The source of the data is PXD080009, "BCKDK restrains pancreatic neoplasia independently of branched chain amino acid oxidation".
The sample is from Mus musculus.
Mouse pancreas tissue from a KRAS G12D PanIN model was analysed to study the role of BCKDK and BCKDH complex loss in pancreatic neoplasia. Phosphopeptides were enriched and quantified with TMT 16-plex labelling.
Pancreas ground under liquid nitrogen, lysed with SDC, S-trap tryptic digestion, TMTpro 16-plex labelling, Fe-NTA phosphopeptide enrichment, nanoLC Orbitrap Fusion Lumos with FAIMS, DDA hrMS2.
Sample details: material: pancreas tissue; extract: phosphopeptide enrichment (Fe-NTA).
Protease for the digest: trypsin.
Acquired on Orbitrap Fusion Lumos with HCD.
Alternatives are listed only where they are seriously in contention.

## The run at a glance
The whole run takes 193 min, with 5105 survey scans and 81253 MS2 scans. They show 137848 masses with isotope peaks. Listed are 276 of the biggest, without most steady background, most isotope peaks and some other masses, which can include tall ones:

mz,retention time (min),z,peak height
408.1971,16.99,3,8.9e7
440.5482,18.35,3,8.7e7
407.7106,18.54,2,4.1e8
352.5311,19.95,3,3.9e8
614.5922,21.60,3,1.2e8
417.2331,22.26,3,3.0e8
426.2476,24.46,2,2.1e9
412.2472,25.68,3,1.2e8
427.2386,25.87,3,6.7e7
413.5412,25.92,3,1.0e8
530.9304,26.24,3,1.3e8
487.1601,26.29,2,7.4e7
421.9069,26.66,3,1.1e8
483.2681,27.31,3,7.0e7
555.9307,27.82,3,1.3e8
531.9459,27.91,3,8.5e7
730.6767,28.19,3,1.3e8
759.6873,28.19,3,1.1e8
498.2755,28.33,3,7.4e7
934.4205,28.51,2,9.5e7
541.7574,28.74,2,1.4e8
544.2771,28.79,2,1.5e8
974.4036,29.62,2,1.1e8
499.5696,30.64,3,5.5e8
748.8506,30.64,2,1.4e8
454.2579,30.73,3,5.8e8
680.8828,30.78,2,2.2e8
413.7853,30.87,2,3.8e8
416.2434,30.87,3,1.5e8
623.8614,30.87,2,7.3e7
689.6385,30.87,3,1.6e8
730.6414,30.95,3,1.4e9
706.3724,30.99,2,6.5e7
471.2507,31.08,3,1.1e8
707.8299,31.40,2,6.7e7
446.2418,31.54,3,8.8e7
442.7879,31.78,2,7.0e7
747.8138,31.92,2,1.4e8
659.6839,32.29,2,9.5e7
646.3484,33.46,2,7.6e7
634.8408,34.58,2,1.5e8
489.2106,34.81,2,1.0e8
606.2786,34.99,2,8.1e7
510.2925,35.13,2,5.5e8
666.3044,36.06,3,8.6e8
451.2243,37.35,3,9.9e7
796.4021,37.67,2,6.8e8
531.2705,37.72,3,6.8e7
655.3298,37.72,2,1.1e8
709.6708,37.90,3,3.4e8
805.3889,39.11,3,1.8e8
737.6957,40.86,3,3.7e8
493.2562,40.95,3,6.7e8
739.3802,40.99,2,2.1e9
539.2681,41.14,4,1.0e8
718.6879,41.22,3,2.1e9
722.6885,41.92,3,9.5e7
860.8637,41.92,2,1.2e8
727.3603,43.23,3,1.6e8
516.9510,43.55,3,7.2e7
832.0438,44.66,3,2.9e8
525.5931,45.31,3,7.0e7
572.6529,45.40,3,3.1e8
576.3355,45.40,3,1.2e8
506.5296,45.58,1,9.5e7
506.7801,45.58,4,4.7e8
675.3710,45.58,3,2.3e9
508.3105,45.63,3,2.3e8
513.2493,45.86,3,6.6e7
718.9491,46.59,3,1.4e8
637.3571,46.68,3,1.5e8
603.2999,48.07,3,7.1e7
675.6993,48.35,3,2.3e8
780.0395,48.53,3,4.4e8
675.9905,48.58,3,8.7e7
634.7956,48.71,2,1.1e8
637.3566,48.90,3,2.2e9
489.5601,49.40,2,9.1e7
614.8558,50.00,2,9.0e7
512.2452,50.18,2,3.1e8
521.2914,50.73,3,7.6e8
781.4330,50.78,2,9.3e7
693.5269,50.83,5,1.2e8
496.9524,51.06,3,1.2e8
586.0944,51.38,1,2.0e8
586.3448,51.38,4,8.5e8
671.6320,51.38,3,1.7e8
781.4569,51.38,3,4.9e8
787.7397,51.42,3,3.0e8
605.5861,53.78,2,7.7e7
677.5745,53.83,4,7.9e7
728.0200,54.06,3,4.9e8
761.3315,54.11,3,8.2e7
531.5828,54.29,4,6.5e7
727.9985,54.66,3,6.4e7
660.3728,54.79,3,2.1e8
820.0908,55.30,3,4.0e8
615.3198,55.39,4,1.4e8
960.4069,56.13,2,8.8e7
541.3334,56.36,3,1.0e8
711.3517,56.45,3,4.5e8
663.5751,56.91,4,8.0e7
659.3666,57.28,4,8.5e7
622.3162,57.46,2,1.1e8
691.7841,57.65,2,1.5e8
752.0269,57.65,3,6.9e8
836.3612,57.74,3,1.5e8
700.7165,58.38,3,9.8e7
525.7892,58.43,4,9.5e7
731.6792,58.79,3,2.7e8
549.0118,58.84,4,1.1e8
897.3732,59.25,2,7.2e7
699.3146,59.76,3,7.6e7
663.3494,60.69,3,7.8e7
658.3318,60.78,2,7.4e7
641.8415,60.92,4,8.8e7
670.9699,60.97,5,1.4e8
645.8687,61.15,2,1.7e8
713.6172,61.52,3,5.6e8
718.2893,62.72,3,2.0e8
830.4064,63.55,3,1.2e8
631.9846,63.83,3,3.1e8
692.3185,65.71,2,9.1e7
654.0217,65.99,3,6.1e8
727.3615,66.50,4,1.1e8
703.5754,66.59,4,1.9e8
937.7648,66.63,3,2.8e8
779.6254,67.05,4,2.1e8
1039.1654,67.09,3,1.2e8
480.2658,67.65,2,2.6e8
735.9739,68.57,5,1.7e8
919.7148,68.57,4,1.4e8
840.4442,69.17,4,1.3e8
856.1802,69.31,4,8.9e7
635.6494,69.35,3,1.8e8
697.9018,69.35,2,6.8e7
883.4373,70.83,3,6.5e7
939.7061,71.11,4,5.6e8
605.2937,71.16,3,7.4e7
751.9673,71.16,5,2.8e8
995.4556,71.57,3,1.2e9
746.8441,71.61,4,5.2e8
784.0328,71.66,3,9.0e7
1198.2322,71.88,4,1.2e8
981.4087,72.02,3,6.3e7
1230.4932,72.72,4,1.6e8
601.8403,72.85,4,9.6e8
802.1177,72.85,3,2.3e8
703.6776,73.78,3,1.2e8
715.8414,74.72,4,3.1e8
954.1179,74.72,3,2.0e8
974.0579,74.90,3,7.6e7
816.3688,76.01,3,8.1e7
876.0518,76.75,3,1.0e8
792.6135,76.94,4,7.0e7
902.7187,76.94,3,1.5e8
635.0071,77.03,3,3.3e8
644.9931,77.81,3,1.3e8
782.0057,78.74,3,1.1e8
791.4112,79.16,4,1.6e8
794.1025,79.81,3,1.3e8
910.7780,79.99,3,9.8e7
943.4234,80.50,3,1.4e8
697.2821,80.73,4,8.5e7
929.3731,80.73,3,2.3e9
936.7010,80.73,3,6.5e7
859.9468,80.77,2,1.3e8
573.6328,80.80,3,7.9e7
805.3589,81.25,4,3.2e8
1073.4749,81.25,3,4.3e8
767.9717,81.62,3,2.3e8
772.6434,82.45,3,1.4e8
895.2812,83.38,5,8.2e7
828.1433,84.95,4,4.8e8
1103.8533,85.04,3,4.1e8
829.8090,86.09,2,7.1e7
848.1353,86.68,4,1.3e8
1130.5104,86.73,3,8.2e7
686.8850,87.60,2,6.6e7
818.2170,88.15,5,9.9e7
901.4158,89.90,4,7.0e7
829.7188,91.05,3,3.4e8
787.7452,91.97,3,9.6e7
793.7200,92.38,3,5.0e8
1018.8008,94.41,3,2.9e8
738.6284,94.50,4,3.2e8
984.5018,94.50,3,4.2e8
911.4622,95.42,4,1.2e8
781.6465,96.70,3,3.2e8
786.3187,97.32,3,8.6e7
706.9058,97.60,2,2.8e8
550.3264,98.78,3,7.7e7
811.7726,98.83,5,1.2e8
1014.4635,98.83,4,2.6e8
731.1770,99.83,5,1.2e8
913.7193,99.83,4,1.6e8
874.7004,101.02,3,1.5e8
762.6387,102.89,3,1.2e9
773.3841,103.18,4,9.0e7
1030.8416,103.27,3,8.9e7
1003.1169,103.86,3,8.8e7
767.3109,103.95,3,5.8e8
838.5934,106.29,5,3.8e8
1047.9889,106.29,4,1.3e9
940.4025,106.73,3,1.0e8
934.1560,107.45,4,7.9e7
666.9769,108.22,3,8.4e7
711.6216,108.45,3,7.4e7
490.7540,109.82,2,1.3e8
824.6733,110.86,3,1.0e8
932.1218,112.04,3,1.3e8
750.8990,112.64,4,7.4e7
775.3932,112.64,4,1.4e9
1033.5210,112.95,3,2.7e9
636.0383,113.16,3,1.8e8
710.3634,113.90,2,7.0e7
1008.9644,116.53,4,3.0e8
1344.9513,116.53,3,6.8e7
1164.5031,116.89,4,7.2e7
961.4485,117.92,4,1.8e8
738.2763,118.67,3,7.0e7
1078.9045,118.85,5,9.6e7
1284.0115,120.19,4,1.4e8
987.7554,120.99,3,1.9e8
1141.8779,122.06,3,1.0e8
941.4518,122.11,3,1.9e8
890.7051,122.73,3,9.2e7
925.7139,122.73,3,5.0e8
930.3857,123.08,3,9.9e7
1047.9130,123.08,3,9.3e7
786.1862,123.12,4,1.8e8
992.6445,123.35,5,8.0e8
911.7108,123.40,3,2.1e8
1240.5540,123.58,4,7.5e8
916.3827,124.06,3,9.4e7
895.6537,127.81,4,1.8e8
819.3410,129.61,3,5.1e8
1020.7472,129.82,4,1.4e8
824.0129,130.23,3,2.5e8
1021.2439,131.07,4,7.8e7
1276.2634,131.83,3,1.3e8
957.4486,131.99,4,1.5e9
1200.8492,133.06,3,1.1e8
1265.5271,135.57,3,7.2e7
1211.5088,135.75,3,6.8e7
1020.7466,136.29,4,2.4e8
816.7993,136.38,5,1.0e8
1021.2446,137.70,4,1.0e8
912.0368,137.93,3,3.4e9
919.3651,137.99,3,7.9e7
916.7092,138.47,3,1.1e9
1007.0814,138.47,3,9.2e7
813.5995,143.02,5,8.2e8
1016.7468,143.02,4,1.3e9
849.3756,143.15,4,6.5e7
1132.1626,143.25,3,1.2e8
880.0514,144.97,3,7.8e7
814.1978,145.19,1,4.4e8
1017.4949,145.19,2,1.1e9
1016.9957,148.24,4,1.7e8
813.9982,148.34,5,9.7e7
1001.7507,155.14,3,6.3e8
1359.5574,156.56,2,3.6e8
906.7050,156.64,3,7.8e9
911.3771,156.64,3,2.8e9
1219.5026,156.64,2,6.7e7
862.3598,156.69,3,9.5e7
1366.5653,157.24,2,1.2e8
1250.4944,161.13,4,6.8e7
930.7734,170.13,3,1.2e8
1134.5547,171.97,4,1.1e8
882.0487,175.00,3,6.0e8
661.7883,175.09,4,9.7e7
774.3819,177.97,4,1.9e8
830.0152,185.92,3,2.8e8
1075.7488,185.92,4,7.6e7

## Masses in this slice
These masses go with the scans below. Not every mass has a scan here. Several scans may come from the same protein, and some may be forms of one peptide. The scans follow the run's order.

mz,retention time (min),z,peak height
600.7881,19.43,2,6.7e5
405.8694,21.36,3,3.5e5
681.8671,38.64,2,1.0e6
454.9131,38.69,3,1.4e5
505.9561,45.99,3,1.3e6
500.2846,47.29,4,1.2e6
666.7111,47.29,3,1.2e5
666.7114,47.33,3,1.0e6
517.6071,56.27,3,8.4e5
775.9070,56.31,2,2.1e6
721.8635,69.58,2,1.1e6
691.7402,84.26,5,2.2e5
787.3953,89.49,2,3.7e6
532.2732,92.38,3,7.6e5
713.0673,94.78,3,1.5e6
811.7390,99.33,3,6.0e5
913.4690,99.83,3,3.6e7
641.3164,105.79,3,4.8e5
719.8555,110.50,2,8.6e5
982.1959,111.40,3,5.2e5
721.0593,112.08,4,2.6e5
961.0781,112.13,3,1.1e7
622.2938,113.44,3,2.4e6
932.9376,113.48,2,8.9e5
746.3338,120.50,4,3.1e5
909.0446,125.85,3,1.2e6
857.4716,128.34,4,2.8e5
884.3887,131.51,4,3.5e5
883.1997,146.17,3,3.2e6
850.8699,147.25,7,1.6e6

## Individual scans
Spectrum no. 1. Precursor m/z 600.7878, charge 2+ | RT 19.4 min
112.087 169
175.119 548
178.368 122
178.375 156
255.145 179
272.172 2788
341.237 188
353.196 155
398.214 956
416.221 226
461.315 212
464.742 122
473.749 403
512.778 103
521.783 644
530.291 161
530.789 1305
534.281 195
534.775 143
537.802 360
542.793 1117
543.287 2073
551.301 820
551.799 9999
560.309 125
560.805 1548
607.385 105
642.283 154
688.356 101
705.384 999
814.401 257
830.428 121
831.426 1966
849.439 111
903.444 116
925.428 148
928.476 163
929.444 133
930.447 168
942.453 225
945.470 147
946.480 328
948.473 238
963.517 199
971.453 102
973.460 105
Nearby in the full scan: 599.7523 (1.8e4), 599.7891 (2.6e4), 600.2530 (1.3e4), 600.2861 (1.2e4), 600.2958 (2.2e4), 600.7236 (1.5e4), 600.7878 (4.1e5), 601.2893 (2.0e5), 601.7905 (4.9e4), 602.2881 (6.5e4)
Peptide call: (tmtpro)-REDGS(ph)PR
Probability correct: 0.98
Lower-ranked matches: none found
Protein: USP6 N-terminal-like protein (Usp6nl, Q80XC3)
What each peak is:
- y(1), 175.119
- y(2), 272.172
- b(1), 461.315
- b(3), 705.384
- y(2)-NH3, 255.145
- y(4)-H3PO4, 398.214
- y(6)-H3PO4, 642.283
- b(3)-NH3, 688.356
- b(5)-H3PO4, 831.426
- b(5)-H3PO4++, 416.221
- b(6)-H3PO4, 928.476
- b(6)-H3PO4++, 464.742
- precursor-H3PO4++, 551.799
- Imm-R-NH3, 112.087

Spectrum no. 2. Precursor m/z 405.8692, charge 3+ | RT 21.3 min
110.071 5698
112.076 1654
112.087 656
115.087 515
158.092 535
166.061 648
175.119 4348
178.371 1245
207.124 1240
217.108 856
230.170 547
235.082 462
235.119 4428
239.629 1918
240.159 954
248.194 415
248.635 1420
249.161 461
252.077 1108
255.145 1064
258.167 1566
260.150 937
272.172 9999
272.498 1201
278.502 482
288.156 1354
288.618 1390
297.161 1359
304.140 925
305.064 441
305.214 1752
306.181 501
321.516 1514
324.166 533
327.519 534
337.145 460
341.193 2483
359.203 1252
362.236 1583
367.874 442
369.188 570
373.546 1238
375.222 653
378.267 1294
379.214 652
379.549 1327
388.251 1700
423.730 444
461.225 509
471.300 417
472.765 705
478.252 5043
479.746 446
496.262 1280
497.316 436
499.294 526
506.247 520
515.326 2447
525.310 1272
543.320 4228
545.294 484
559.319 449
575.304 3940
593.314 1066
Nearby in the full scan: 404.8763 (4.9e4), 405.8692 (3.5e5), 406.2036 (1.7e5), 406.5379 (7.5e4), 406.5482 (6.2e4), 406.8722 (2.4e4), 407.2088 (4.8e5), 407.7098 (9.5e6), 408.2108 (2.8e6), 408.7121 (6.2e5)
Peptide call: (tmtpro)-THPHS(ph)PR
Probability correct: 0.98
Lower-ranked matches: none found
Protein: USP6 N-terminal-like protein (Usp6nl, Q80XC3)
What each peak is:
- y(1), 175.119
- y(2), 272.172
- y(4)++, 288.618
- y(5)++, 337.145
- b(2), 543.320
- y(1)-NH3, 158.092
- y(2)-NH3, 255.145
- y(3)-H3PO4, 341.193
- y(4)-H3PO4, 478.252
- y(4)-H3PO4++, 239.629
- y(5)-H3PO4, 575.304
- y(5)-H3PO4++, 288.156
- b(2)-H2O, 525.310
- b(5)-H3PO4++, 423.730
- a(1), 378.267
- a(2), 515.326
- internal HP-CO, 207.124
- internal HP, 235.119
- internal HS(ph), 305.064
- Imm-H, 110.071
- Imm-R-NH3, 112.087
- whole tag, 305.214

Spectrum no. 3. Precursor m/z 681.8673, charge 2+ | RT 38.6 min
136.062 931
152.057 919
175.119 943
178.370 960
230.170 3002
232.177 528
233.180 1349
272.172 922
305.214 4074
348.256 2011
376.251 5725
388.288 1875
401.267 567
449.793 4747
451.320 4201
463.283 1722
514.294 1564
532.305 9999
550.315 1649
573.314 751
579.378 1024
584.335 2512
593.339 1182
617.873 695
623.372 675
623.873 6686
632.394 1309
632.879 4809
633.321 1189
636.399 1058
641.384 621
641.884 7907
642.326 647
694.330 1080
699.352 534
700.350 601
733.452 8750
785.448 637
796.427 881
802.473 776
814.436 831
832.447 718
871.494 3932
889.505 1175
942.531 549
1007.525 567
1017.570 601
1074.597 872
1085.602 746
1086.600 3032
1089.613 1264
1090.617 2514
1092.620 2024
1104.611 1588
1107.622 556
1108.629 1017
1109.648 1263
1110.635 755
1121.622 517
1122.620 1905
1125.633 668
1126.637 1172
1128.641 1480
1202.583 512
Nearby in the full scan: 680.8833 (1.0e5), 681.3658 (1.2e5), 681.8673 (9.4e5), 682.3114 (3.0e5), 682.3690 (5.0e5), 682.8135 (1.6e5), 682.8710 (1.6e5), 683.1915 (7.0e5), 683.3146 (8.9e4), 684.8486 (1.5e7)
Peptide call: (tmtpro)-ASS(ph)PGQK(tmtpro)
Probability correct: 0.99
Lower-ranked matches: none found
Protein: Transcription initiation factor TFIID subunit 3 (Taf3, Q5HZG4)
What each peak is:
- y(1), 451.320
- y(2), 579.378
- y(3), 636.399
- y(4), 733.452
- b(1), 376.251
- b(2), 463.283
- y(5)-H3PO4, 802.473
- y(6)-H3PO4, 889.505
- b(3)-H3PO4, 532.305
- b(6)-H3PO4, 814.436
- a(1), 348.256
- precursor-H3PO4++, 632.879
- whole tag, 305.214

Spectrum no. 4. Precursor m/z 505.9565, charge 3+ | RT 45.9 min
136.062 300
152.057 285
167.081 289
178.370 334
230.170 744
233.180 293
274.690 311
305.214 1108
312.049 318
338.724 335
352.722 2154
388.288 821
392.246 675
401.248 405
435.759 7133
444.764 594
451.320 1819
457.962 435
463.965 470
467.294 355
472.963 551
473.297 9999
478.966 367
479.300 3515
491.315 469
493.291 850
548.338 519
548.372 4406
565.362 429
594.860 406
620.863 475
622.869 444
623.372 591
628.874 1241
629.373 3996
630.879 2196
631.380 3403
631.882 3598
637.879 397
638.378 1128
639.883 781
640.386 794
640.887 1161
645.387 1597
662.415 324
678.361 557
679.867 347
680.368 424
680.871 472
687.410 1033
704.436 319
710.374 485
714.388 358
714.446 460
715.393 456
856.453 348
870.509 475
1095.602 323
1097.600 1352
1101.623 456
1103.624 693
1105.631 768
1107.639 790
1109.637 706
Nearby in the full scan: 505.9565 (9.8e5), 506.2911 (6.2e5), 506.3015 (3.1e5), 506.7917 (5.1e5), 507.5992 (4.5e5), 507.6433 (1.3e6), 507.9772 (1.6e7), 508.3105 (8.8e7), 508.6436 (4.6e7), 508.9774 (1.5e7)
Peptide call: (tmtpro)-SVGRPS(ph)PK(tmtpro)
Probability correct: 0.99
Lower-ranked matches: none found
Protein: USP6 N-terminal-like protein (Usp6nl, Q80XC3)
What each peak is:
- y(1), 451.320
- y(2), 548.372
- y(2)++, 274.690
- b(1), 392.246
- b(2), 491.315
- b(3), 548.338
- b(4), 704.436
- b(4)++, 352.722
- b(5)++, 401.248
- y(4)-H3PO4, 714.446
- b(4)-NH3, 687.410
- b(6)-H3PO4, 870.509
- b(6)-H3PO4++, 435.759
- precursor-H3PO4+++, 473.297
- whole tag, 305.214

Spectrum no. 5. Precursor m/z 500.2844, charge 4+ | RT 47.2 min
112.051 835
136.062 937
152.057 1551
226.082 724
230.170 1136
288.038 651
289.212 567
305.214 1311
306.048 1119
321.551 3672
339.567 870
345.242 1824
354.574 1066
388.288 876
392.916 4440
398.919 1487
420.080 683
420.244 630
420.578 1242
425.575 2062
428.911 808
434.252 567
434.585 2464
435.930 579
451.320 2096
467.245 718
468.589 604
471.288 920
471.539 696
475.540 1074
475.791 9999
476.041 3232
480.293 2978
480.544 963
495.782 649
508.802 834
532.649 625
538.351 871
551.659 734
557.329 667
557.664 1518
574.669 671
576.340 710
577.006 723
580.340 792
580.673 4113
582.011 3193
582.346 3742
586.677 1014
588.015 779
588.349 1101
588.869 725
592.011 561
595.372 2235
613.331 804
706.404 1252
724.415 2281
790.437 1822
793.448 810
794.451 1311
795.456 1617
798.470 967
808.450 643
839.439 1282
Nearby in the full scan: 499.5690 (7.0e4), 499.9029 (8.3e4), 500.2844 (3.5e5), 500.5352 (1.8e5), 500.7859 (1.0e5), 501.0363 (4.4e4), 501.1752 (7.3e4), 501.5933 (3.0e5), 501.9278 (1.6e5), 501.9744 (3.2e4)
Peptide call: (tmtpro)-RK(tmtpro)S(ph)VDEGSK(tmtpro)
Probability correct: 0.98
Lower-ranked matches: none found
Protein: USP6 N-terminal-like protein (Usp6nl, Q80XC3)
What each peak is:
- y(1), 451.320
- y(2), 538.351
- y(3), 595.372
- y(4), 724.415
- y(5), 839.439
- b(4)++, 580.340
- b(5)+++, 425.575
- b(6)+++, 468.589
- y(4)-H2O, 706.404
- b(5)-H3PO4++, 588.869
- precursor-H3PO4++++, 475.791
- precursor-H2O++++, 495.782
- whole tag, 305.214
- precursor-H3PO4++++ M+1, 476.041

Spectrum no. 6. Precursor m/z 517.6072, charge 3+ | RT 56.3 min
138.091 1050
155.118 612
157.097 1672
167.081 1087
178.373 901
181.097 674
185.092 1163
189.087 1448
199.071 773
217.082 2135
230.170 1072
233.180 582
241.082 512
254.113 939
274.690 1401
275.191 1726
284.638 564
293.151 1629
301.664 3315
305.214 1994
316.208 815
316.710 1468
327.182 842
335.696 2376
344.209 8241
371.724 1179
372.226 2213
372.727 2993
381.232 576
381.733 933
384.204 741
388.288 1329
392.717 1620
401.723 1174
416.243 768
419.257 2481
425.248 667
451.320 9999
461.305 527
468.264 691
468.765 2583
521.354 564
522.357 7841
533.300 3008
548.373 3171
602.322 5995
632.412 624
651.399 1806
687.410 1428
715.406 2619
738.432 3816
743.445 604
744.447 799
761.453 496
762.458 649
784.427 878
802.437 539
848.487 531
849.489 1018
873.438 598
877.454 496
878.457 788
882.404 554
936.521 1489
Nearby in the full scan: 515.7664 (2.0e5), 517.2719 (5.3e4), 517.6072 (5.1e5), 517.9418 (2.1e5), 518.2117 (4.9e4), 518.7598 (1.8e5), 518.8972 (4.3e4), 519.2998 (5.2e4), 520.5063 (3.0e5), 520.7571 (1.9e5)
Peptide call: (tmtpro)-NNS(ph)ISEAK(tmtpro)
Probability correct: 0.99
Lower-ranked matches: none found
Protein: 1-phosphatidylinositol 4,5-bisphosphate phosphodiesterase beta-3 (Plcb3, P51432)
What each peak is:
- y(1), 451.320
- y(2), 522.357
- y(3), 651.399
- y(4), 738.432
- b(1), 419.257
- b(2), 533.300
- b(3)-H3PO4, 602.322
- b(4)-H3PO4, 715.406
- b(5)-H3PO4, 802.437
- b(5)-H2O, 882.404
- whole tag, 305.214

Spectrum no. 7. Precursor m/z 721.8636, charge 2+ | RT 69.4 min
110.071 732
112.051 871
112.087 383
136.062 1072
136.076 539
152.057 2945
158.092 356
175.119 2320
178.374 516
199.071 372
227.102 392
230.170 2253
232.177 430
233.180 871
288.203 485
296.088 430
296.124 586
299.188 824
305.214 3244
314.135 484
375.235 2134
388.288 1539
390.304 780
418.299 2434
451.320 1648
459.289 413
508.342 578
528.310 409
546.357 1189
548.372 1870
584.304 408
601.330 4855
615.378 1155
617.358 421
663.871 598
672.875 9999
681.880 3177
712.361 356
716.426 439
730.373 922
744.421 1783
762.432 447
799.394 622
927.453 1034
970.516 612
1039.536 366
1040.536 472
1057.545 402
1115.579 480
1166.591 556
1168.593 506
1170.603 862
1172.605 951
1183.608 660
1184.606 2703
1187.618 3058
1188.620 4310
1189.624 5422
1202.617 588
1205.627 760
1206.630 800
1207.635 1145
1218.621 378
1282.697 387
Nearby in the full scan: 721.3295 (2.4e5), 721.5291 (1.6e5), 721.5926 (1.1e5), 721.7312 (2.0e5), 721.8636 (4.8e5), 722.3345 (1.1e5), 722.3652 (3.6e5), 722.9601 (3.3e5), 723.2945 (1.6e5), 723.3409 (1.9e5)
Peptide call: (tmtpro)-LQS(ph)EPESIR
Probability correct: 0.99
Lower-ranked matches: none found
Protein: Clathrin light chain A (Clta, O08585)
What each peak is:
- y(1), 175.119
- y(2), 288.203
- y(3), 375.235
- y(5), 601.330
- y(6), 730.373
- b(1), 418.299
- b(2), 546.357
- y(1)-NH3, 158.092
- y(5)-NH3, 584.304
- y(6)-H2O, 712.361
- y(7)-H3PO4, 799.394
- y(8)-H3PO4, 927.453
- b(3)-H3PO4, 615.378
- b(4)-H3PO4, 744.421
- b(6)-H3PO4, 970.516
- b(7)-H3PO4, 1057.545
- a(1), 390.304
- precursor-H3PO4++, 672.875
- internal PES-H2O, 296.124
- internal PES, 314.135
- Imm-R-NH3, 112.087
- whole tag, 305.214

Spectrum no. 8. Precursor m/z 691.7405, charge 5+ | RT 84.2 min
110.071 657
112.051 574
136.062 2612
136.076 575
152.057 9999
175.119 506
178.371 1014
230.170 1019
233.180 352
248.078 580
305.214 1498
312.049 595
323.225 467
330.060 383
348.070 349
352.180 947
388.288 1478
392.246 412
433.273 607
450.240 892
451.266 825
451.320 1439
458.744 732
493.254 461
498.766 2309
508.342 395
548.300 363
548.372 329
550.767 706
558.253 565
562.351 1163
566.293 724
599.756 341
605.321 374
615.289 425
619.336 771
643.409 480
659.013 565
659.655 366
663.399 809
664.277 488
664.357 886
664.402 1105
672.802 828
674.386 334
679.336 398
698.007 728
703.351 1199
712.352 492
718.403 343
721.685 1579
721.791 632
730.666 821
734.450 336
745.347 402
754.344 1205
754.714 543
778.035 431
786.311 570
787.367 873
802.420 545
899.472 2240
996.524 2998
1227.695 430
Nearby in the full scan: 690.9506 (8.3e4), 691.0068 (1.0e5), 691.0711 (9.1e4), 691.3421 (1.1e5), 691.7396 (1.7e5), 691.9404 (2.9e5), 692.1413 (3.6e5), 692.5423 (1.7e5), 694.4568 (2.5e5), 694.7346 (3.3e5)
Peptide call: (tmtpro)-RPNEDS(ph)DEDEEK(tmtpro)GAVVPPVHDIYR
Probability correct: 0.99
Lower-ranked matches: none found
Protein: Cleavage stimulation factor subunit 3 (Cstf3, Q99LI7)
What each peak is:
- y(1), 175.119
- y(3), 451.266
- y(4), 566.293
- y(5), 703.351
- y(5)++, 352.180
- y(6), 802.420
- y(7), 899.472
- y(7)++, 450.240
- y(8), 996.524
- y(8)++, 498.766
- y(9)++, 548.300
- b(5)++, 458.744
- b(7)++, 599.756
- b(8)++, 664.277
- b(9)++, 721.791
- b(10)++, 786.311
- b(13)+++, 730.666
- b(14)+++, 754.344
- b(15)+++, 787.367
- b(6)-H3PO4++, 493.254
- b(7)-H3PO4++, 550.767
- b(8)-H3PO4++, 615.289
- b(9)-H3PO4++, 672.802
- Imm-H, 110.071
- Imm-Y, 136.076
- whole tag, 305.214

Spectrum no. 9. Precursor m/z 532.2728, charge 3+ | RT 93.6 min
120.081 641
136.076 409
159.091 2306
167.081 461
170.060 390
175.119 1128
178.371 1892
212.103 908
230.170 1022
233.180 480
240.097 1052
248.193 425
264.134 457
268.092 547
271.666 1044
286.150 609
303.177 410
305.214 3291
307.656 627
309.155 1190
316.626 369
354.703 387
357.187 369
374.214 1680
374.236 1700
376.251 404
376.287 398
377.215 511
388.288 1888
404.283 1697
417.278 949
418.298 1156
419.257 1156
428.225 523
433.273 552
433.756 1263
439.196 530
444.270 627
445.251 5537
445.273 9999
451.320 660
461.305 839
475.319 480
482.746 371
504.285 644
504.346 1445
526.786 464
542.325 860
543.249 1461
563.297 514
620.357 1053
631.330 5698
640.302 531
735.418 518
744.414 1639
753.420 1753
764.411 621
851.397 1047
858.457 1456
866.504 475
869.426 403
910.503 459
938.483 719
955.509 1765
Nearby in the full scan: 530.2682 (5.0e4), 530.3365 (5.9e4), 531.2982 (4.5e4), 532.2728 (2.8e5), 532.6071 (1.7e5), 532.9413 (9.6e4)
Peptide call: (tmtpro)-S(ph)APPNLWAAQR
Probability correct: 0.99
Lower-ranked matches: none found
Protein: Bcl2-associated agonist of cell death (Bad, Q61337)
What each peak is:
- y(1), 175.119
- y(2), 303.177
- y(3), 374.214
- y(4), 445.251
- y(5), 631.330
- y(6), 744.414
- y(7), 858.457
- y(8), 955.509
- y(9)++, 526.786
- b(2), 543.249
- b(3), 640.302
- b(5), 851.397
- y(2)-NH3, 286.150
- y(3)-NH3, 357.187
- y(4)-NH3, 428.225
- y(5)-NH3++, 307.656
- y(8)-NH3, 938.483
- b(2)-H3PO4, 445.273
- b(3)-H3PO4, 542.325
- b(5)-H3PO4, 753.420
- b(6)-H3PO4, 866.504
- internal PN, 212.103
- internal PPN, 309.155
- Imm-W, 159.091
- whole tag, 305.214

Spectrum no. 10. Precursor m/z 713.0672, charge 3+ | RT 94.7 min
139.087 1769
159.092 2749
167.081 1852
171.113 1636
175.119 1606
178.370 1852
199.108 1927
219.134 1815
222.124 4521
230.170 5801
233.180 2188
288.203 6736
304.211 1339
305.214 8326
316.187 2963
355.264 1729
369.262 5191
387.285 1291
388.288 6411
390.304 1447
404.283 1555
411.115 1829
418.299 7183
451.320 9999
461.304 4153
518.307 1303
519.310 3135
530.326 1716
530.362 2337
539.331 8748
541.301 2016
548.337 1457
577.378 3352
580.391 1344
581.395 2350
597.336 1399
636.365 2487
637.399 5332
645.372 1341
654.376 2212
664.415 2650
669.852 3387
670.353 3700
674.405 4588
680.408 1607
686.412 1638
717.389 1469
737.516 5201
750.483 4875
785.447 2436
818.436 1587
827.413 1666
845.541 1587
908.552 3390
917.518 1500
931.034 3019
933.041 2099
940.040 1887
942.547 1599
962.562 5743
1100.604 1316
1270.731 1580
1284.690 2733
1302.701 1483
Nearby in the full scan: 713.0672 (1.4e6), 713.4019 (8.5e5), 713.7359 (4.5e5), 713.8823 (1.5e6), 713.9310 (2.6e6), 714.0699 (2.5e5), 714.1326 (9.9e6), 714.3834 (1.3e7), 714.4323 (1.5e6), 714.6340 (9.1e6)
Peptide call: (tmtpro)-K(tmtpro)PSSS(ph)PDLWK(tmtpro)
Probability correct: 0.85
Lower-ranked matches: (tmtpro)-K(tmtpro)PSS(ph)SPDLWK(tmtpro), probability 0.10
Protein: Chromosome alignment-maintaining phosphoprotein 1 (Champ1, Q8K327)
What each peak is (best match):
- y(1), 451.320
- y(2), 637.399
- y(3), 750.483
- y(5), 962.562
- b(1), 737.516
- b(1)++, 369.262
- b(3)++, 461.304
- y(9)-H3PO4, 1302.701
- b(5)-H3PO4++, 539.331
- b(7)-H3PO4++, 645.372
- precursor-H3PO4+++, 680.408
- Imm-W, 159.092
- whole tag, 305.214

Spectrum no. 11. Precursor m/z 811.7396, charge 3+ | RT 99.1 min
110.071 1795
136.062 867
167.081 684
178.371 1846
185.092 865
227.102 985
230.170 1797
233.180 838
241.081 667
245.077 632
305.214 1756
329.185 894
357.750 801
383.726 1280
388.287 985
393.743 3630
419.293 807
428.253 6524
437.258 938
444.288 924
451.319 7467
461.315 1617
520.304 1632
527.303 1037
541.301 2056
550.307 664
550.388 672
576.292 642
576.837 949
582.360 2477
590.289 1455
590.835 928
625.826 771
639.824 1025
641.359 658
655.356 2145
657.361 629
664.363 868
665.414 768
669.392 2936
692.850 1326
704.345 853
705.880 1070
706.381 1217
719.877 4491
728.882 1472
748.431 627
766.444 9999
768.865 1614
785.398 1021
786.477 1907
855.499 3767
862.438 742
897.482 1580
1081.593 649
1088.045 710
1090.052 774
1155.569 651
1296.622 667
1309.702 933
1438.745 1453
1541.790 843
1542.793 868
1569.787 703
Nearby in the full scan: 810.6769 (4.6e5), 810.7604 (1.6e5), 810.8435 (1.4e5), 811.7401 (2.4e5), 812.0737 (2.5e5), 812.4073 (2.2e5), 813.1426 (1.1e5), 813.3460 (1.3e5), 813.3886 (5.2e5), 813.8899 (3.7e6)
Peptide call: (tmtpro)-RPLDS(ph)PEVEEMPSMK(tmtpro)
Probability correct: 0.99
Lower-ranked matches: none found
Protein: Transcription initiation factor TFIID subunit 3 (Taf3, Q5HZG4)
What each peak is:
- y(1), 451.319
- y(2), 582.360
- y(3), 669.392
- y(4), 766.444
- y(4)++, 383.726
- y(5), 897.482
- y(7), 1155.569
- b(1), 461.315
- b(4), 786.477
- b(4)++, 393.743
- b(7)++, 590.289
- b(8)++, 639.824
- b(9)++, 704.345
- b(10)++, 768.865
- y(4)-H2O, 748.431
- b(5)-H3PO4, 855.499
- b(5)-H3PO4++, 428.253
- b(7)-H3PO4, 1081.593
- b(7)-H3PO4++, 541.301
- b(8)-H3PO4++, 590.835
- b(9)-H3PO4, 1309.702
- b(9)-H3PO4++, 655.356
- b(10)-H3PO4, 1438.745
- b(10)-H3PO4++, 719.877
- b(11)-H3PO4, 1569.787
- b(11)-H3PO4++, 785.398
- internal PS-H2O, 167.081
- internal PS, 185.092
- internal PE, 227.102
- whole tag, 305.214

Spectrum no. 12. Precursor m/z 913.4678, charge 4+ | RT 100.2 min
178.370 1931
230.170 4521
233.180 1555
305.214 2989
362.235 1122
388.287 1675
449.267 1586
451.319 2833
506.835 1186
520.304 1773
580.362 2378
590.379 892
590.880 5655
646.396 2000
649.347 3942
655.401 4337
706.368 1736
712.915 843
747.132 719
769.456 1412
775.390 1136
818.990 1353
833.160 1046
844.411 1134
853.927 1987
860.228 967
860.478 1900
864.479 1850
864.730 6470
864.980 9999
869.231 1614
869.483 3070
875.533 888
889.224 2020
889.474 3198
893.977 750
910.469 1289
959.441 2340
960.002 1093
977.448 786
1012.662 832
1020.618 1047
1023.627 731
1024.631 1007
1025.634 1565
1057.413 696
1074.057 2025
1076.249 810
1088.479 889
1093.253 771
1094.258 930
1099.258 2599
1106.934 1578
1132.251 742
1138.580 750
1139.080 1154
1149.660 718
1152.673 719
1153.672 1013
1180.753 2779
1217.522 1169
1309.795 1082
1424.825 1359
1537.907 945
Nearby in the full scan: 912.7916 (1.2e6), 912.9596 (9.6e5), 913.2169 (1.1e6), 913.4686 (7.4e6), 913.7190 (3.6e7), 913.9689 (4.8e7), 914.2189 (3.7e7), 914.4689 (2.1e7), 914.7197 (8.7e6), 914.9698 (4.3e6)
Peptide call: no reliable match

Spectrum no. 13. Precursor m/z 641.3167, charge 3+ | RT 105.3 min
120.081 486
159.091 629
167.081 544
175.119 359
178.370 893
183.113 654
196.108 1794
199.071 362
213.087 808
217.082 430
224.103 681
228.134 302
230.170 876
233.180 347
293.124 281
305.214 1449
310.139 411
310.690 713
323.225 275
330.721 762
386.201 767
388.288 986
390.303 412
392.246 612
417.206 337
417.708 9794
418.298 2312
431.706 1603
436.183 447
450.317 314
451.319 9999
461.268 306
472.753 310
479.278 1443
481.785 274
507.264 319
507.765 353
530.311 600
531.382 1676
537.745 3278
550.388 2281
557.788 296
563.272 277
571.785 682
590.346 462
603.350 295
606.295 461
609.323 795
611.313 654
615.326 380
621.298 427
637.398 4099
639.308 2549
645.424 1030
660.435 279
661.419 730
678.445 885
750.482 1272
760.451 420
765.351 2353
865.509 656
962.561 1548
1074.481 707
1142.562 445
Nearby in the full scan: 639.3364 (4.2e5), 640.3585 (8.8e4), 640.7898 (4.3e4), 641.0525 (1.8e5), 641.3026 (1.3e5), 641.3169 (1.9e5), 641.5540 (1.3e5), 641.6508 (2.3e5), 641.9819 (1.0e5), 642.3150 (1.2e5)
Peptide call: (tmtpro)-SSC(cam)GS(ph)PPDLWK(tmtpro)
Probability correct: 0.99
Lower-ranked matches: none found
Protein: Chromosome alignment-maintaining phosphoprotein 1 (Champ1, Q8K327)
What each peak is:
- y(1), 451.319
- y(2), 637.398
- y(3), 750.482
- y(4), 865.509
- y(5), 962.561
- y(5)++, 481.785
- y(6)++, 530.311
- b(1), 392.246
- b(2), 479.278
- b(3), 639.308
- y(2)-NH3++, 310.690
- b(2)-H2O, 461.268
- b(3)-H2O, 621.298
- b(5)-H3PO4, 765.351
- b(8)-H3PO4, 1074.481
- a(3), 611.313
- internal PPD, 310.139
- Imm-W, 159.091
- whole tag, 305.214

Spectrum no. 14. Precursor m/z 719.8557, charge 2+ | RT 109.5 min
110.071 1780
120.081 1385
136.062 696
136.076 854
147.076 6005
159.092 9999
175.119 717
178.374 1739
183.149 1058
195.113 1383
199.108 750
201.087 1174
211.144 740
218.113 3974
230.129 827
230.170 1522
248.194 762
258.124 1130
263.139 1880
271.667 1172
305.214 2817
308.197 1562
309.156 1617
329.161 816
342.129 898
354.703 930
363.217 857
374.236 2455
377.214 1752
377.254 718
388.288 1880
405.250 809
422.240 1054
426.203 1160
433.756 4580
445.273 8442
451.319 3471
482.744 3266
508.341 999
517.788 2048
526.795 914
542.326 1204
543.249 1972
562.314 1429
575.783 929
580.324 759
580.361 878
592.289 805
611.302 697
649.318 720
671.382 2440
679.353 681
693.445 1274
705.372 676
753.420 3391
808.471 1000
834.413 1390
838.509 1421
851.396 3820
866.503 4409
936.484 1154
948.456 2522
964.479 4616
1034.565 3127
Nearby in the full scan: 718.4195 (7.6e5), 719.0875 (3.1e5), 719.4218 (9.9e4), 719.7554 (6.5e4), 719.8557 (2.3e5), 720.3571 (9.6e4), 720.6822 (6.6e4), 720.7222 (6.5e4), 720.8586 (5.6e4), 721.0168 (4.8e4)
Relative to scan 9, this peptide measures about 156.10 Da lighter. The peaks in common include that scan's b(2) and b(5). Moved by the same mass: scan 9's y(2) to 147.076 (y(1) here), y(3) to 218.113 (y(2) here).
Peptide call: (tmtpro)-S(ph)APPNLWAAQ
Probability correct: 0.99
Lower-ranked matches: none found
Protein: Bcl2-associated agonist of cell death (Bad, Q61337)
What each peak is:
- y(1), 147.076
- y(2), 218.113
- b(2), 543.249
- b(5), 851.396
- b(6), 964.479
- y(2)-NH3, 201.087
- b(2)-H3PO4, 445.273
- b(3)-H3PO4, 542.326
- b(5)-H3PO4, 753.420
- b(6)-H3PO4, 866.503
- a(6), 936.484
- internal PPN, 309.156
- internal WAA, 329.161
- internal PPNL, 422.240
- internal PPNLWA, 679.353
- Imm-W, 159.092
- whole tag, 305.214

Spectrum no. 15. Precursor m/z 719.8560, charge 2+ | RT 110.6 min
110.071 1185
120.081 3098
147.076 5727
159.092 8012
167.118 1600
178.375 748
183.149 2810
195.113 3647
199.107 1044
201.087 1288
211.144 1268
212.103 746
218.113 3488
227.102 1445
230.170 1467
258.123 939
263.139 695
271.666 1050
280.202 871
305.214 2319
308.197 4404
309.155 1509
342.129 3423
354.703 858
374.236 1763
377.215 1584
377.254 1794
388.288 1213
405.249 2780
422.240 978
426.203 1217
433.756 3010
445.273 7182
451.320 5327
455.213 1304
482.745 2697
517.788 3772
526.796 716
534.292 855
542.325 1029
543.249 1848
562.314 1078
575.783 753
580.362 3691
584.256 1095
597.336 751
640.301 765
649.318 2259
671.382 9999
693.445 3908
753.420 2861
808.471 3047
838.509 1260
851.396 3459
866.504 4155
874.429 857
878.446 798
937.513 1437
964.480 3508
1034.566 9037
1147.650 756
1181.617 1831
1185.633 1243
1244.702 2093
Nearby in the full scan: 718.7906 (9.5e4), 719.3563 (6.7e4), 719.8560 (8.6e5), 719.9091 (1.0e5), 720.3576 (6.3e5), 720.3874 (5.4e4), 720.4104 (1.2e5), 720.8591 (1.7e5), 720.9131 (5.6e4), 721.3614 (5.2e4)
The same precursor as scan 14. Shared peaks include scan 14's b(2), b(5), b(6), y(1) and y(2).
Peptide call: (tmtpro)-S(ph)APPNLWAAQ
Probability correct: 0.99
Lower-ranked matches: none found
Protein: Bcl2-associated agonist of cell death (Bad, Q61337)
What each peak is:
- y(1), 147.076
- y(2), 218.113
- b(2), 543.249
- b(3), 640.301
- b(5), 851.396
- b(6), 964.480
- y(2)-NH3, 201.087
- b(2)-H3PO4, 445.273
- b(3)-H3PO4, 542.325
- b(5)-H3PO4, 753.420
- b(6)-H3PO4, 866.504
- internal PPN, 309.155
- internal PPNL, 422.240
- Imm-W, 159.092
- whole tag, 305.214

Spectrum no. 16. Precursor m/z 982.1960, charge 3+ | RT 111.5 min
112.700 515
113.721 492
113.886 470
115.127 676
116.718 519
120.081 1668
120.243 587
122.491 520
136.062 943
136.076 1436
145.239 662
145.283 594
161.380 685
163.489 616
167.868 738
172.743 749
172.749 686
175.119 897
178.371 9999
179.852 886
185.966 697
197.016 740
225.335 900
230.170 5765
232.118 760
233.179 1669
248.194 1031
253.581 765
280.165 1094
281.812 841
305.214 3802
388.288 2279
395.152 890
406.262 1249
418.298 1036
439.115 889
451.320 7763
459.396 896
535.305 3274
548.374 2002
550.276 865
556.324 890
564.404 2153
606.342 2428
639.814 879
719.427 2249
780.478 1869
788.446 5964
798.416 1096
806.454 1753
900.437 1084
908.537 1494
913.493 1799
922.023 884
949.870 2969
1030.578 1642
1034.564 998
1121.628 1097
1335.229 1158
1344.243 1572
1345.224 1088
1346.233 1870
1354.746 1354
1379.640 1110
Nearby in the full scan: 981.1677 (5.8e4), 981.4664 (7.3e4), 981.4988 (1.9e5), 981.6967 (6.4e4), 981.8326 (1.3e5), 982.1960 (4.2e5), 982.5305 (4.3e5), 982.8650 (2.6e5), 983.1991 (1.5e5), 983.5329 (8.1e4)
Peptide call: (tmtpro)-TEALSPYS(ph)K(tmtpro)EEIQSEIK(tmtpro)
Probability correct: 0.65
Lower-ranked matches: (tmtpro)-TEALS(ph)PYSK(tmtpro)EEIQSEIK(tmtpro), probability 0.30
Protein: Histone-lysine N-methyltransferase 2C (Kmt2c, Q8BRH4)
What each peak is (best match):
- y(1), 451.320
- y(2), 564.404
- y(4), 780.478
- y(5), 908.537
- b(1), 406.262
- b(2), 535.305
- b(3), 606.342
- b(4), 719.427
- b(5), 806.454
- b(5)-H2O, 788.446
- b(11)-H3PO4++, 913.493
- Imm-Y, 136.076
- whole tag, 305.214

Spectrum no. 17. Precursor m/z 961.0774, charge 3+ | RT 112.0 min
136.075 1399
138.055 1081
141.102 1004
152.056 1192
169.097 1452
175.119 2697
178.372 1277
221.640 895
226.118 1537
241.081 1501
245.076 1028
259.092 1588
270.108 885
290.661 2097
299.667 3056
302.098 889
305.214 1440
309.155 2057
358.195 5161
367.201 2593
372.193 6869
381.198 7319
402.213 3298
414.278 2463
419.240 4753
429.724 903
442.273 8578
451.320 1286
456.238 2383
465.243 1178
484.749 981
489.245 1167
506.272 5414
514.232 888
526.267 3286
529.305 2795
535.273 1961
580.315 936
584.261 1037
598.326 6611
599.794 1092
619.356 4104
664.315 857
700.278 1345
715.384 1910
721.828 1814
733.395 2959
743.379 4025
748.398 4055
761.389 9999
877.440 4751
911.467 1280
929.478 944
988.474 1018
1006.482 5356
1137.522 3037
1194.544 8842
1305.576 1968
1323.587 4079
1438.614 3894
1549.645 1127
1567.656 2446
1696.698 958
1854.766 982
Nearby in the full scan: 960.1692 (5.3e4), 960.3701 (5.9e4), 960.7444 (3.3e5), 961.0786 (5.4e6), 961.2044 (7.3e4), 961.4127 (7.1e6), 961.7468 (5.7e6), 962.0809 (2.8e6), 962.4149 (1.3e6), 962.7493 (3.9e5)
Peptide call: (tmtpro)-HSS(ph)YPAGTEEDEGMEEELSPFR
Probability correct: 0.95
Lower-ranked matches: none found
Protein: Bcl2-associated agonist of cell death (Bad, Q61337)
What each peak is:
- y(1), 175.119
- y(3), 419.240
- y(4), 506.272
- y(5), 619.356
- y(6), 748.398
- y(7), 877.440
- y(8), 1006.482
- y(9), 1137.522
- y(10), 1194.544
- y(11), 1323.587
- y(12), 1438.614
- y(13), 1567.656
- y(14), 1696.698
- y(16), 1854.766
- b(1), 442.273
- b(1)++, 221.640
- b(2), 529.305
- b(6)++, 514.232
- y(3)-NH3, 402.213
- y(4)-NH3, 489.245
- y(8)-H2O, 988.474
- y(11)-H2O, 1305.576
- y(13)-H2O, 1549.645
- b(3)-H3PO4, 598.326
- b(3)-H3PO4++, 299.667
- b(4)-H3PO4, 761.389
- b(4)-H3PO4++, 381.198
- b(5)-H3PO4++, 429.724
- b(6)-H3PO4, 929.478
- b(6)-H3PO4++, 465.243
- b(8)-H2O++, 584.261
- a(1), 414.278
- internal PA-CO, 141.102
- internal PA, 169.097
- internal PAG, 226.118
- internal EE-H2O, 241.081
- internal ED, 245.076
- internal EE, 259.092
- internal DEG, 302.098
- Imm-Y, 136.075
- whole tag, 305.214

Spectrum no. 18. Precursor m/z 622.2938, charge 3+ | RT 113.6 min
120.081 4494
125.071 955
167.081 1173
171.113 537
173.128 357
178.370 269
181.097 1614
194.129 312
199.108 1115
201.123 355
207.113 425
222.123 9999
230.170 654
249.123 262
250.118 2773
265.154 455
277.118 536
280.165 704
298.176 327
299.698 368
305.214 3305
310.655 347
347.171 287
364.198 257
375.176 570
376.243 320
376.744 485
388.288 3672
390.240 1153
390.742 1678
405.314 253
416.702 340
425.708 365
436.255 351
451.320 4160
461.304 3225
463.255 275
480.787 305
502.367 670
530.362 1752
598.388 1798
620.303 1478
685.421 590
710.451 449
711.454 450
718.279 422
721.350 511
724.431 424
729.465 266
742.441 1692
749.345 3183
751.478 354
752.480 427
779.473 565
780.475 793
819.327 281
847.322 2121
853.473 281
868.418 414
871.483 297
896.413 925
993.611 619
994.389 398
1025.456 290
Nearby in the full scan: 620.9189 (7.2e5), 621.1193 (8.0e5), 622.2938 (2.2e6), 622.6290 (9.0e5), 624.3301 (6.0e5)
Peptide call: (tmtpro)-MS(ph)DEFEGSFK(tmtpro)
Probability correct: 0.99
Lower-ranked matches: none found
Protein: Bcl2-associated agonist of cell death (Bad, Q61337)
What each peak is:
- y(1), 451.320
- y(2), 598.388
- y(2)++, 299.698
- y(3), 685.421
- y(4), 742.441
- y(5), 871.483
- b(1), 436.255
- b(3), 718.279
- b(4), 847.322
- b(5), 994.389
- y(4)-H2O, 724.431
- y(5)-H2O, 853.473
- b(3)-H3PO4, 620.303
- b(4)-H3PO4, 749.345
- b(5)-H3PO4, 896.413
- b(6)-H3PO4, 1025.456
- a(4), 819.327
- Imm-F, 120.081
- whole tag, 305.214

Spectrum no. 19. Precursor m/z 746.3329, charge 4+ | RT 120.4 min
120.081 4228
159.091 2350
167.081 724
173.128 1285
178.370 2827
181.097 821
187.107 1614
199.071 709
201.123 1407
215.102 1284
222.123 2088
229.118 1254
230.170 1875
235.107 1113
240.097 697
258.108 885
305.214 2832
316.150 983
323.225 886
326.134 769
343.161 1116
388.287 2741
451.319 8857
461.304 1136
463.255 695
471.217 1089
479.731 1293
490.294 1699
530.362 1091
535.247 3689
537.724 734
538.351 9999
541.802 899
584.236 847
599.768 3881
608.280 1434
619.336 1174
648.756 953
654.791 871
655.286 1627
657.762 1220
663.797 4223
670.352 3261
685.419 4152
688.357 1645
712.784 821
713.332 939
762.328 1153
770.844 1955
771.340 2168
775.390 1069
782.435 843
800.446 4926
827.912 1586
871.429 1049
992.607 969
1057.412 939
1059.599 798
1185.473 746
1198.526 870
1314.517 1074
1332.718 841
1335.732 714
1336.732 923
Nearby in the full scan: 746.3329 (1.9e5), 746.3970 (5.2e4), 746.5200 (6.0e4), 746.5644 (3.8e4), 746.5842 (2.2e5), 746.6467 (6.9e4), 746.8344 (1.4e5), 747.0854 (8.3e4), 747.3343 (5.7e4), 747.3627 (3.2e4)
Peptide call: (tmtpro)-GQES(ph)SS(ph)DQEQVDVESIDFSK(tmtpro)
Probability correct: 0.70
Lower-ranked matches: (tmtpro)-GQESS(ph)S(ph)DQEQVDVESIDFSK(tmtpro), probability 0.20; (tmtpro)-GQES(ph)S(ph)SDQEQVDVESIDFSK(tmtpro), probability 0.05
Protein: Chromosome alignment-maintaining phosphoprotein 1 (Champ1, Q8K327)
What each peak is (best match):
- y(1), 451.319
- y(2), 538.351
- y(3), 685.419
- y(4), 800.446
- b(2), 490.294
- b(3), 619.336
- y(4)-H2O, 782.435
- b(4)-H3PO4, 688.357
- b(5)-H3PO4, 775.390
- b(7)-H3PO4, 1057.412
- b(8)-H3PO4, 1185.473
- b(9)-H3PO4, 1314.517
- internal VES, 316.150
- internal QVD, 343.161
- Imm-F, 120.081
- whole tag, 305.214

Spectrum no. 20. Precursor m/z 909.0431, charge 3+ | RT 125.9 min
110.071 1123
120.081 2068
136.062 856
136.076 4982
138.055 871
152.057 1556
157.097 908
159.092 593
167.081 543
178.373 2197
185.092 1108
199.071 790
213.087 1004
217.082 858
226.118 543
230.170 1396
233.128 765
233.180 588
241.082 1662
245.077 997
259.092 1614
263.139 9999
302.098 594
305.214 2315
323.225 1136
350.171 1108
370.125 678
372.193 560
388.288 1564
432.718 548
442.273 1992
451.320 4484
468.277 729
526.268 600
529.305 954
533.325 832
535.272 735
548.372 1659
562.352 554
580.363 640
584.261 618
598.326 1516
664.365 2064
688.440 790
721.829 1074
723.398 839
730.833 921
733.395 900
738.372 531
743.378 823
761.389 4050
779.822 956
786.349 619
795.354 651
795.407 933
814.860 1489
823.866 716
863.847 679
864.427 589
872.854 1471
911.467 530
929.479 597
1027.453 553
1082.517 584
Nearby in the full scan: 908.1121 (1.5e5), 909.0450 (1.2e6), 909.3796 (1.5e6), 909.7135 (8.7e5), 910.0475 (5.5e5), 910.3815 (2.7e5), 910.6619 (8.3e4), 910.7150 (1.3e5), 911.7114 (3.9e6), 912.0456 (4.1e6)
Against scan 17, this peptide measures about 156.10 Da lighter. Recurring here: scan 17's b(1) and b(2). Moved by the same mass: scan 17's y(3) to 263.139 (y(2) here), y(4) to 350.171 (y(3) here).
Peptide call: (tmtpro)-HSS(ph)YPAGTEEDEGMEEELSPF
Probability correct: 0.90
Lower-ranked matches: (tmtpro)-HSSYPAGT(ph)EEDEGMEEELSPF, probability 0.05
Protein: Bcl2-associated agonist of cell death (Bad, Q61337)
What each peak is (best match):
- y(2), 263.139
- y(3), 350.171
- b(1), 442.273
- b(2), 529.305
- b(6), 1027.453
- b(11)++, 779.822
- b(13)++, 872.854
- b(3)-H3PO4, 598.326
- b(4)-H3PO4, 761.389
- b(6)-H3PO4, 929.479
- b(8)-H2O++, 584.261
- b(11)-H3PO4++, 730.833
- b(12)-H3PO4++, 795.354
- b(13)-H3PO4++, 823.866
- b(13)-H2O++, 863.847
- internal SP-CO, 157.097
- internal SP-H2O, 167.081
- internal SP, 185.092
- internal ED-CO, 217.082
- internal PAG, 226.118
- internal EE-H2O, 241.082
- internal ED, 245.077
- internal EE, 259.092
- internal DEG, 302.098
- Imm-H, 110.071
- Imm-F, 120.081
- Imm-Y, 136.076
- whole tag, 305.214

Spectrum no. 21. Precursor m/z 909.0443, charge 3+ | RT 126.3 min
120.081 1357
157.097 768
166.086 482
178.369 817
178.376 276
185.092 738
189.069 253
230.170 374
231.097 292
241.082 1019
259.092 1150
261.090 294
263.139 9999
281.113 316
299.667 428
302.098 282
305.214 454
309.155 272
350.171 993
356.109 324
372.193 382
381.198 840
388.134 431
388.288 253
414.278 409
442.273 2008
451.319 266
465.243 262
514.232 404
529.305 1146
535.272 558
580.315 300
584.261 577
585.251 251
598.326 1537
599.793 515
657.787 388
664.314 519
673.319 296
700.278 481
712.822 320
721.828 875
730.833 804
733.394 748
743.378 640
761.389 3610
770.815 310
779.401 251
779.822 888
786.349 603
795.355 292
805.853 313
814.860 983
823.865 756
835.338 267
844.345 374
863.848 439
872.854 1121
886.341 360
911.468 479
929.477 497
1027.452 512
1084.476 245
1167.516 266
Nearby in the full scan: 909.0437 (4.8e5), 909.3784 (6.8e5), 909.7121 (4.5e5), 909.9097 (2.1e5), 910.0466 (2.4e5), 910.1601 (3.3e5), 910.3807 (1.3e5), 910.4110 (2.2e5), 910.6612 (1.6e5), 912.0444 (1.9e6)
Same precursor as scan 20 and at about the same time. The peaks in common include that scan's b(1), b(2), b(6), b(11)++, b(13)++, y(2) and y(3).
Peptide call: (tmtpro)-HSS(ph)YPAGTEEDEGMEEELSPF
Probability correct: 0.95
Lower-ranked matches: none found
Protein: Bcl2-associated agonist of cell death (Bad, Q61337)
What each peak is:
- y(1), 166.086
- y(2), 263.139
- y(3), 350.171
- b(1), 442.273
- b(2), 529.305
- b(6), 1027.452
- b(6)++, 514.232
- b(7), 1084.476
- b(9)++, 657.787
- b(11)++, 779.822
- b(12)++, 844.345
- b(13)++, 872.854
- b(3)-H3PO4, 598.326
- b(3)-H3PO4++, 299.667
- b(4)-H3PO4, 761.389
- b(4)-H3PO4++, 381.198
- b(6)-H3PO4, 929.477
- b(6)-H3PO4++, 465.243
- b(8)-H2O, 1167.516
- b(8)-H2O++, 584.261
- b(10)-H3PO4++, 673.319
- b(11)-H3PO4++, 730.833
- b(11)-H2O++, 770.815
- b(12)-H3PO4++, 795.355
- b(12)-H2O++, 835.338
- b(13)-H3PO4++, 823.865
- b(13)-H2O++, 863.848
- a(1), 414.278
- internal SP-CO, 157.097
- internal SP, 185.092
- internal GM, 189.069
- internal TE, 231.097
- internal EE-H2O, 241.082
- internal EE, 259.092
- internal ME, 261.090
- internal DEG, 302.098
- internal EEE, 388.134
- internal PAGTEE, 585.251
- Imm-F, 120.081
- whole tag, 305.214

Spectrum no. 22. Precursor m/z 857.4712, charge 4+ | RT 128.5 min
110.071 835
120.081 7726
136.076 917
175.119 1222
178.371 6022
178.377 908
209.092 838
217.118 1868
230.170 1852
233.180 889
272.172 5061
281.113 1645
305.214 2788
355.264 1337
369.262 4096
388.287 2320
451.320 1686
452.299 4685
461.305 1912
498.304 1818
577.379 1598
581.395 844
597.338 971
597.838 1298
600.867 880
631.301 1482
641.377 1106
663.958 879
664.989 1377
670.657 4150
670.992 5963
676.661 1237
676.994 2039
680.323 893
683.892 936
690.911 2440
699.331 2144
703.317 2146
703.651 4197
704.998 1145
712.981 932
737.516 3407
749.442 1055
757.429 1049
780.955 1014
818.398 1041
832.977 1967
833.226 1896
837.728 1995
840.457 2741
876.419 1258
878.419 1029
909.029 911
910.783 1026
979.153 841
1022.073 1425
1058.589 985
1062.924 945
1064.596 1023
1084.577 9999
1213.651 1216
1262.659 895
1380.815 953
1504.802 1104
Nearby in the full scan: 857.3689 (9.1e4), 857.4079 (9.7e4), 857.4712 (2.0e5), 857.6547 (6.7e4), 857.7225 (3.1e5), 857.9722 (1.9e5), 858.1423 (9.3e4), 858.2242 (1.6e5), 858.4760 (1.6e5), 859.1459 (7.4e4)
Peptide call: (tmtpro)-K(tmtpro)PS(ph)PAESPELWK(tmtpro)PFPAIASEPR
Probability correct: 0.90
Lower-ranked matches: none found
Protein: Chromosome alignment-maintaining phosphoprotein 1 (Champ1, Q8K327)
What each peak is:
- y(1), 175.119
- y(2), 272.172
- y(8), 840.457
- y(10), 1084.577
- y(19)++, 1213.651
- b(1), 737.516
- b(1)++, 369.262
- b(3)-H3PO4++, 452.299
- b(6)-H3PO4++, 600.867
- b(9)-H3PO4++, 757.429
- precursor-H3PO4++++, 832.977
- internal PFPAIA, 597.338
- Imm-F, 120.081
- whole tag, 305.214
- precursor-H3PO4++++ M+1, 833.226

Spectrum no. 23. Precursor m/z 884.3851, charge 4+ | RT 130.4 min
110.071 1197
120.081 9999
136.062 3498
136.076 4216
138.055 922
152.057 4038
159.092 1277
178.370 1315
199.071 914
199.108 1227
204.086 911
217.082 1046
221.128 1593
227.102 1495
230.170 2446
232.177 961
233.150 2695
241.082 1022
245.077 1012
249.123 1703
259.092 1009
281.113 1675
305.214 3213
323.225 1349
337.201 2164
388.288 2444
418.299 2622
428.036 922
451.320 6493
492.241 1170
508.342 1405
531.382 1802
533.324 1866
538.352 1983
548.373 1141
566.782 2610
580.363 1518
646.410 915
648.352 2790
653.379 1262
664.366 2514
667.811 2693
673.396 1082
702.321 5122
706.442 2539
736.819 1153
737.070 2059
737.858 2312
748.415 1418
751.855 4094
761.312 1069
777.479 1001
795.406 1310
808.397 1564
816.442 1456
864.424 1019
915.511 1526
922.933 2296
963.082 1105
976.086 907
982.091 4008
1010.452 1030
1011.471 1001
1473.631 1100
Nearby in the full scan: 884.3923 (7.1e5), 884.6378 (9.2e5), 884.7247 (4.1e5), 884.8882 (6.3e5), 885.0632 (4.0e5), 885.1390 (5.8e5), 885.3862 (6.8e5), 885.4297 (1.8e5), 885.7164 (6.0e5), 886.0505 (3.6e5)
Peptide call: (tmtpro)-RPDNTEDSDS(ph)VLNDMSHGRDDEDGIFTL
Probability correct: 0.85
Lower-ranked matches: none found
Protein: T-cell immunoglobulin and mucin domain-containing protein 4 (Timd4, Q6U7R4)
What each peak is:
- y(2), 233.150
- b(3), 673.396
- b(3)++, 337.201
- b(7)++, 566.782
- b(9)++, 667.811
- b(10)-H3PO4++, 702.321
- b(11)-H3PO4++, 751.855
- b(12)-H3PO4++, 808.397
- b(14)-H3PO4++, 922.933
- Imm-H, 110.071
- Imm-F, 120.081
- whole tag, 305.214

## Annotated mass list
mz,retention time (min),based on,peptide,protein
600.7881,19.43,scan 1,(tmtpro)-REDGS(ph)PR,Usp6nl
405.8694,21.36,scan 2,(tmtpro)-THPHS(ph)PR,Usp6nl
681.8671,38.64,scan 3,(tmtpro)-ASS(ph)PGQK(tmtpro),Taf3
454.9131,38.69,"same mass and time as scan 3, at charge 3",(tmtpro)-ASS(ph)PGQK(tmtpro),Taf3
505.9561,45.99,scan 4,(tmtpro)-SVGRPS(ph)PK(tmtpro),Usp6nl
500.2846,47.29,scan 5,(tmtpro)-RK(tmtpro)S(ph)VDEGSK(tmtpro),Usp6nl
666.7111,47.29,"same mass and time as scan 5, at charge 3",(tmtpro)-RK(tmtpro)S(ph)VDEGSK(tmtpro),Usp6nl
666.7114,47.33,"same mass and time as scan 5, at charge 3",(tmtpro)-RK(tmtpro)S(ph)VDEGSK(tmtpro),Usp6nl
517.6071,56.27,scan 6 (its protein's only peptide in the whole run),(tmtpro)-NNS(ph)ISEAK(tmtpro),Plcb3 (rests on one peptide)
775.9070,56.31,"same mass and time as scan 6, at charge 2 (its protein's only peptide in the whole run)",(tmtpro)-NNS(ph)ISEAK(tmtpro),Plcb3 (rests on one peptide)
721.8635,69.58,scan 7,(tmtpro)-LQS(ph)EPESIR,Clta
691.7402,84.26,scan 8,(tmtpro)-RPNEDS(ph)DEDEEK(tmtpro)GAVVPPVHDIYR,Cstf3
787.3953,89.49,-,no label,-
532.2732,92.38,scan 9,(tmtpro)-S(ph)APPNLWAAQR,Bad
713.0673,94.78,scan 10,(tmtpro)-K(tmtpro)PSSS(ph)PDLWK(tmtpro) (site uncertain),Champ1
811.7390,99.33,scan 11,(tmtpro)-RPLDS(ph)PEVEEMPSMK(tmtpro),Taf3
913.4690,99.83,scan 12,no label,-
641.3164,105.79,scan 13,(tmtpro)-SSC(cam)GS(ph)PPDLWK(tmtpro),Champ1
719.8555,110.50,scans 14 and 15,(tmtpro)-S(ph)APPNLWAAQ,Bad
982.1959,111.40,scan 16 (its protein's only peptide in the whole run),(tmtpro)-TEALSPYS(ph)K(tmtpro)EEIQSEIK(tmtpro) (site uncertain),Kmt2c (rests on one peptide)
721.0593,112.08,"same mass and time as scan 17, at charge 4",(tmtpro)-HSS(ph)YPAGTEEDEGMEEELSPFR,Bad
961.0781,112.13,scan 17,(tmtpro)-HSS(ph)YPAGTEEDEGMEEELSPFR,Bad
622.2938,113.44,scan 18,(tmtpro)-MS(ph)DEFEGSFK(tmtpro),Bad
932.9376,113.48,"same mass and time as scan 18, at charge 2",(tmtpro)-MS(ph)DEFEGSFK(tmtpro),Bad
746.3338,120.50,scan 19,(tmtpro)-GQES(ph)SS(ph)DQEQVDVESIDFSK(tmtpro) (site uncertain),Champ1
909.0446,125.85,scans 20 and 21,(tmtpro)-HSS(ph)YPAGTEEDEGMEEELSPF,Bad
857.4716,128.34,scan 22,(tmtpro)-K(tmtpro)PS(ph)PAESPELWK(tmtpro)PFPAIASEPR,Champ1
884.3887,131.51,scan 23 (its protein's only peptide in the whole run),(tmtpro)-RPDNTEDSDS(ph)VLNDMSHGRDDEDGIFTL,Timd4 (rests on one peptide)
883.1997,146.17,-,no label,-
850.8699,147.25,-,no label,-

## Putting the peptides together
- Scans 1, 2, 4 and 5: 4 peptides of USP6 N-terminal-like protein (Usp6nl, Q80XC3). These scans cover residues 389-396, 401-407, 431-439 and 570-576 of its 819 residues.
- Scans 3 and 11: 2 peptides of Transcription initiation factor TFIID subunit 3 (Taf3, Q5HZG4). These scans cover residues 179-193 and 276-282 of its 932 residues.
- Scans 9, 14, 15, 17, 18, 20 and 21: 5 peptides of Bcl2-associated agonist of cell death (Bad, Q61337). These scans cover residues 110-131, 136-146 and 154-163 of its 204 residues.
- Scans 10, 13, 19 and 22: 4 peptides of Chromosome alignment-maintaining phosphoprotein 1 (Champ1, Q8K327). These scans cover residues 270-291, 430-439, 460-470 and 638-657 of its 802 residues.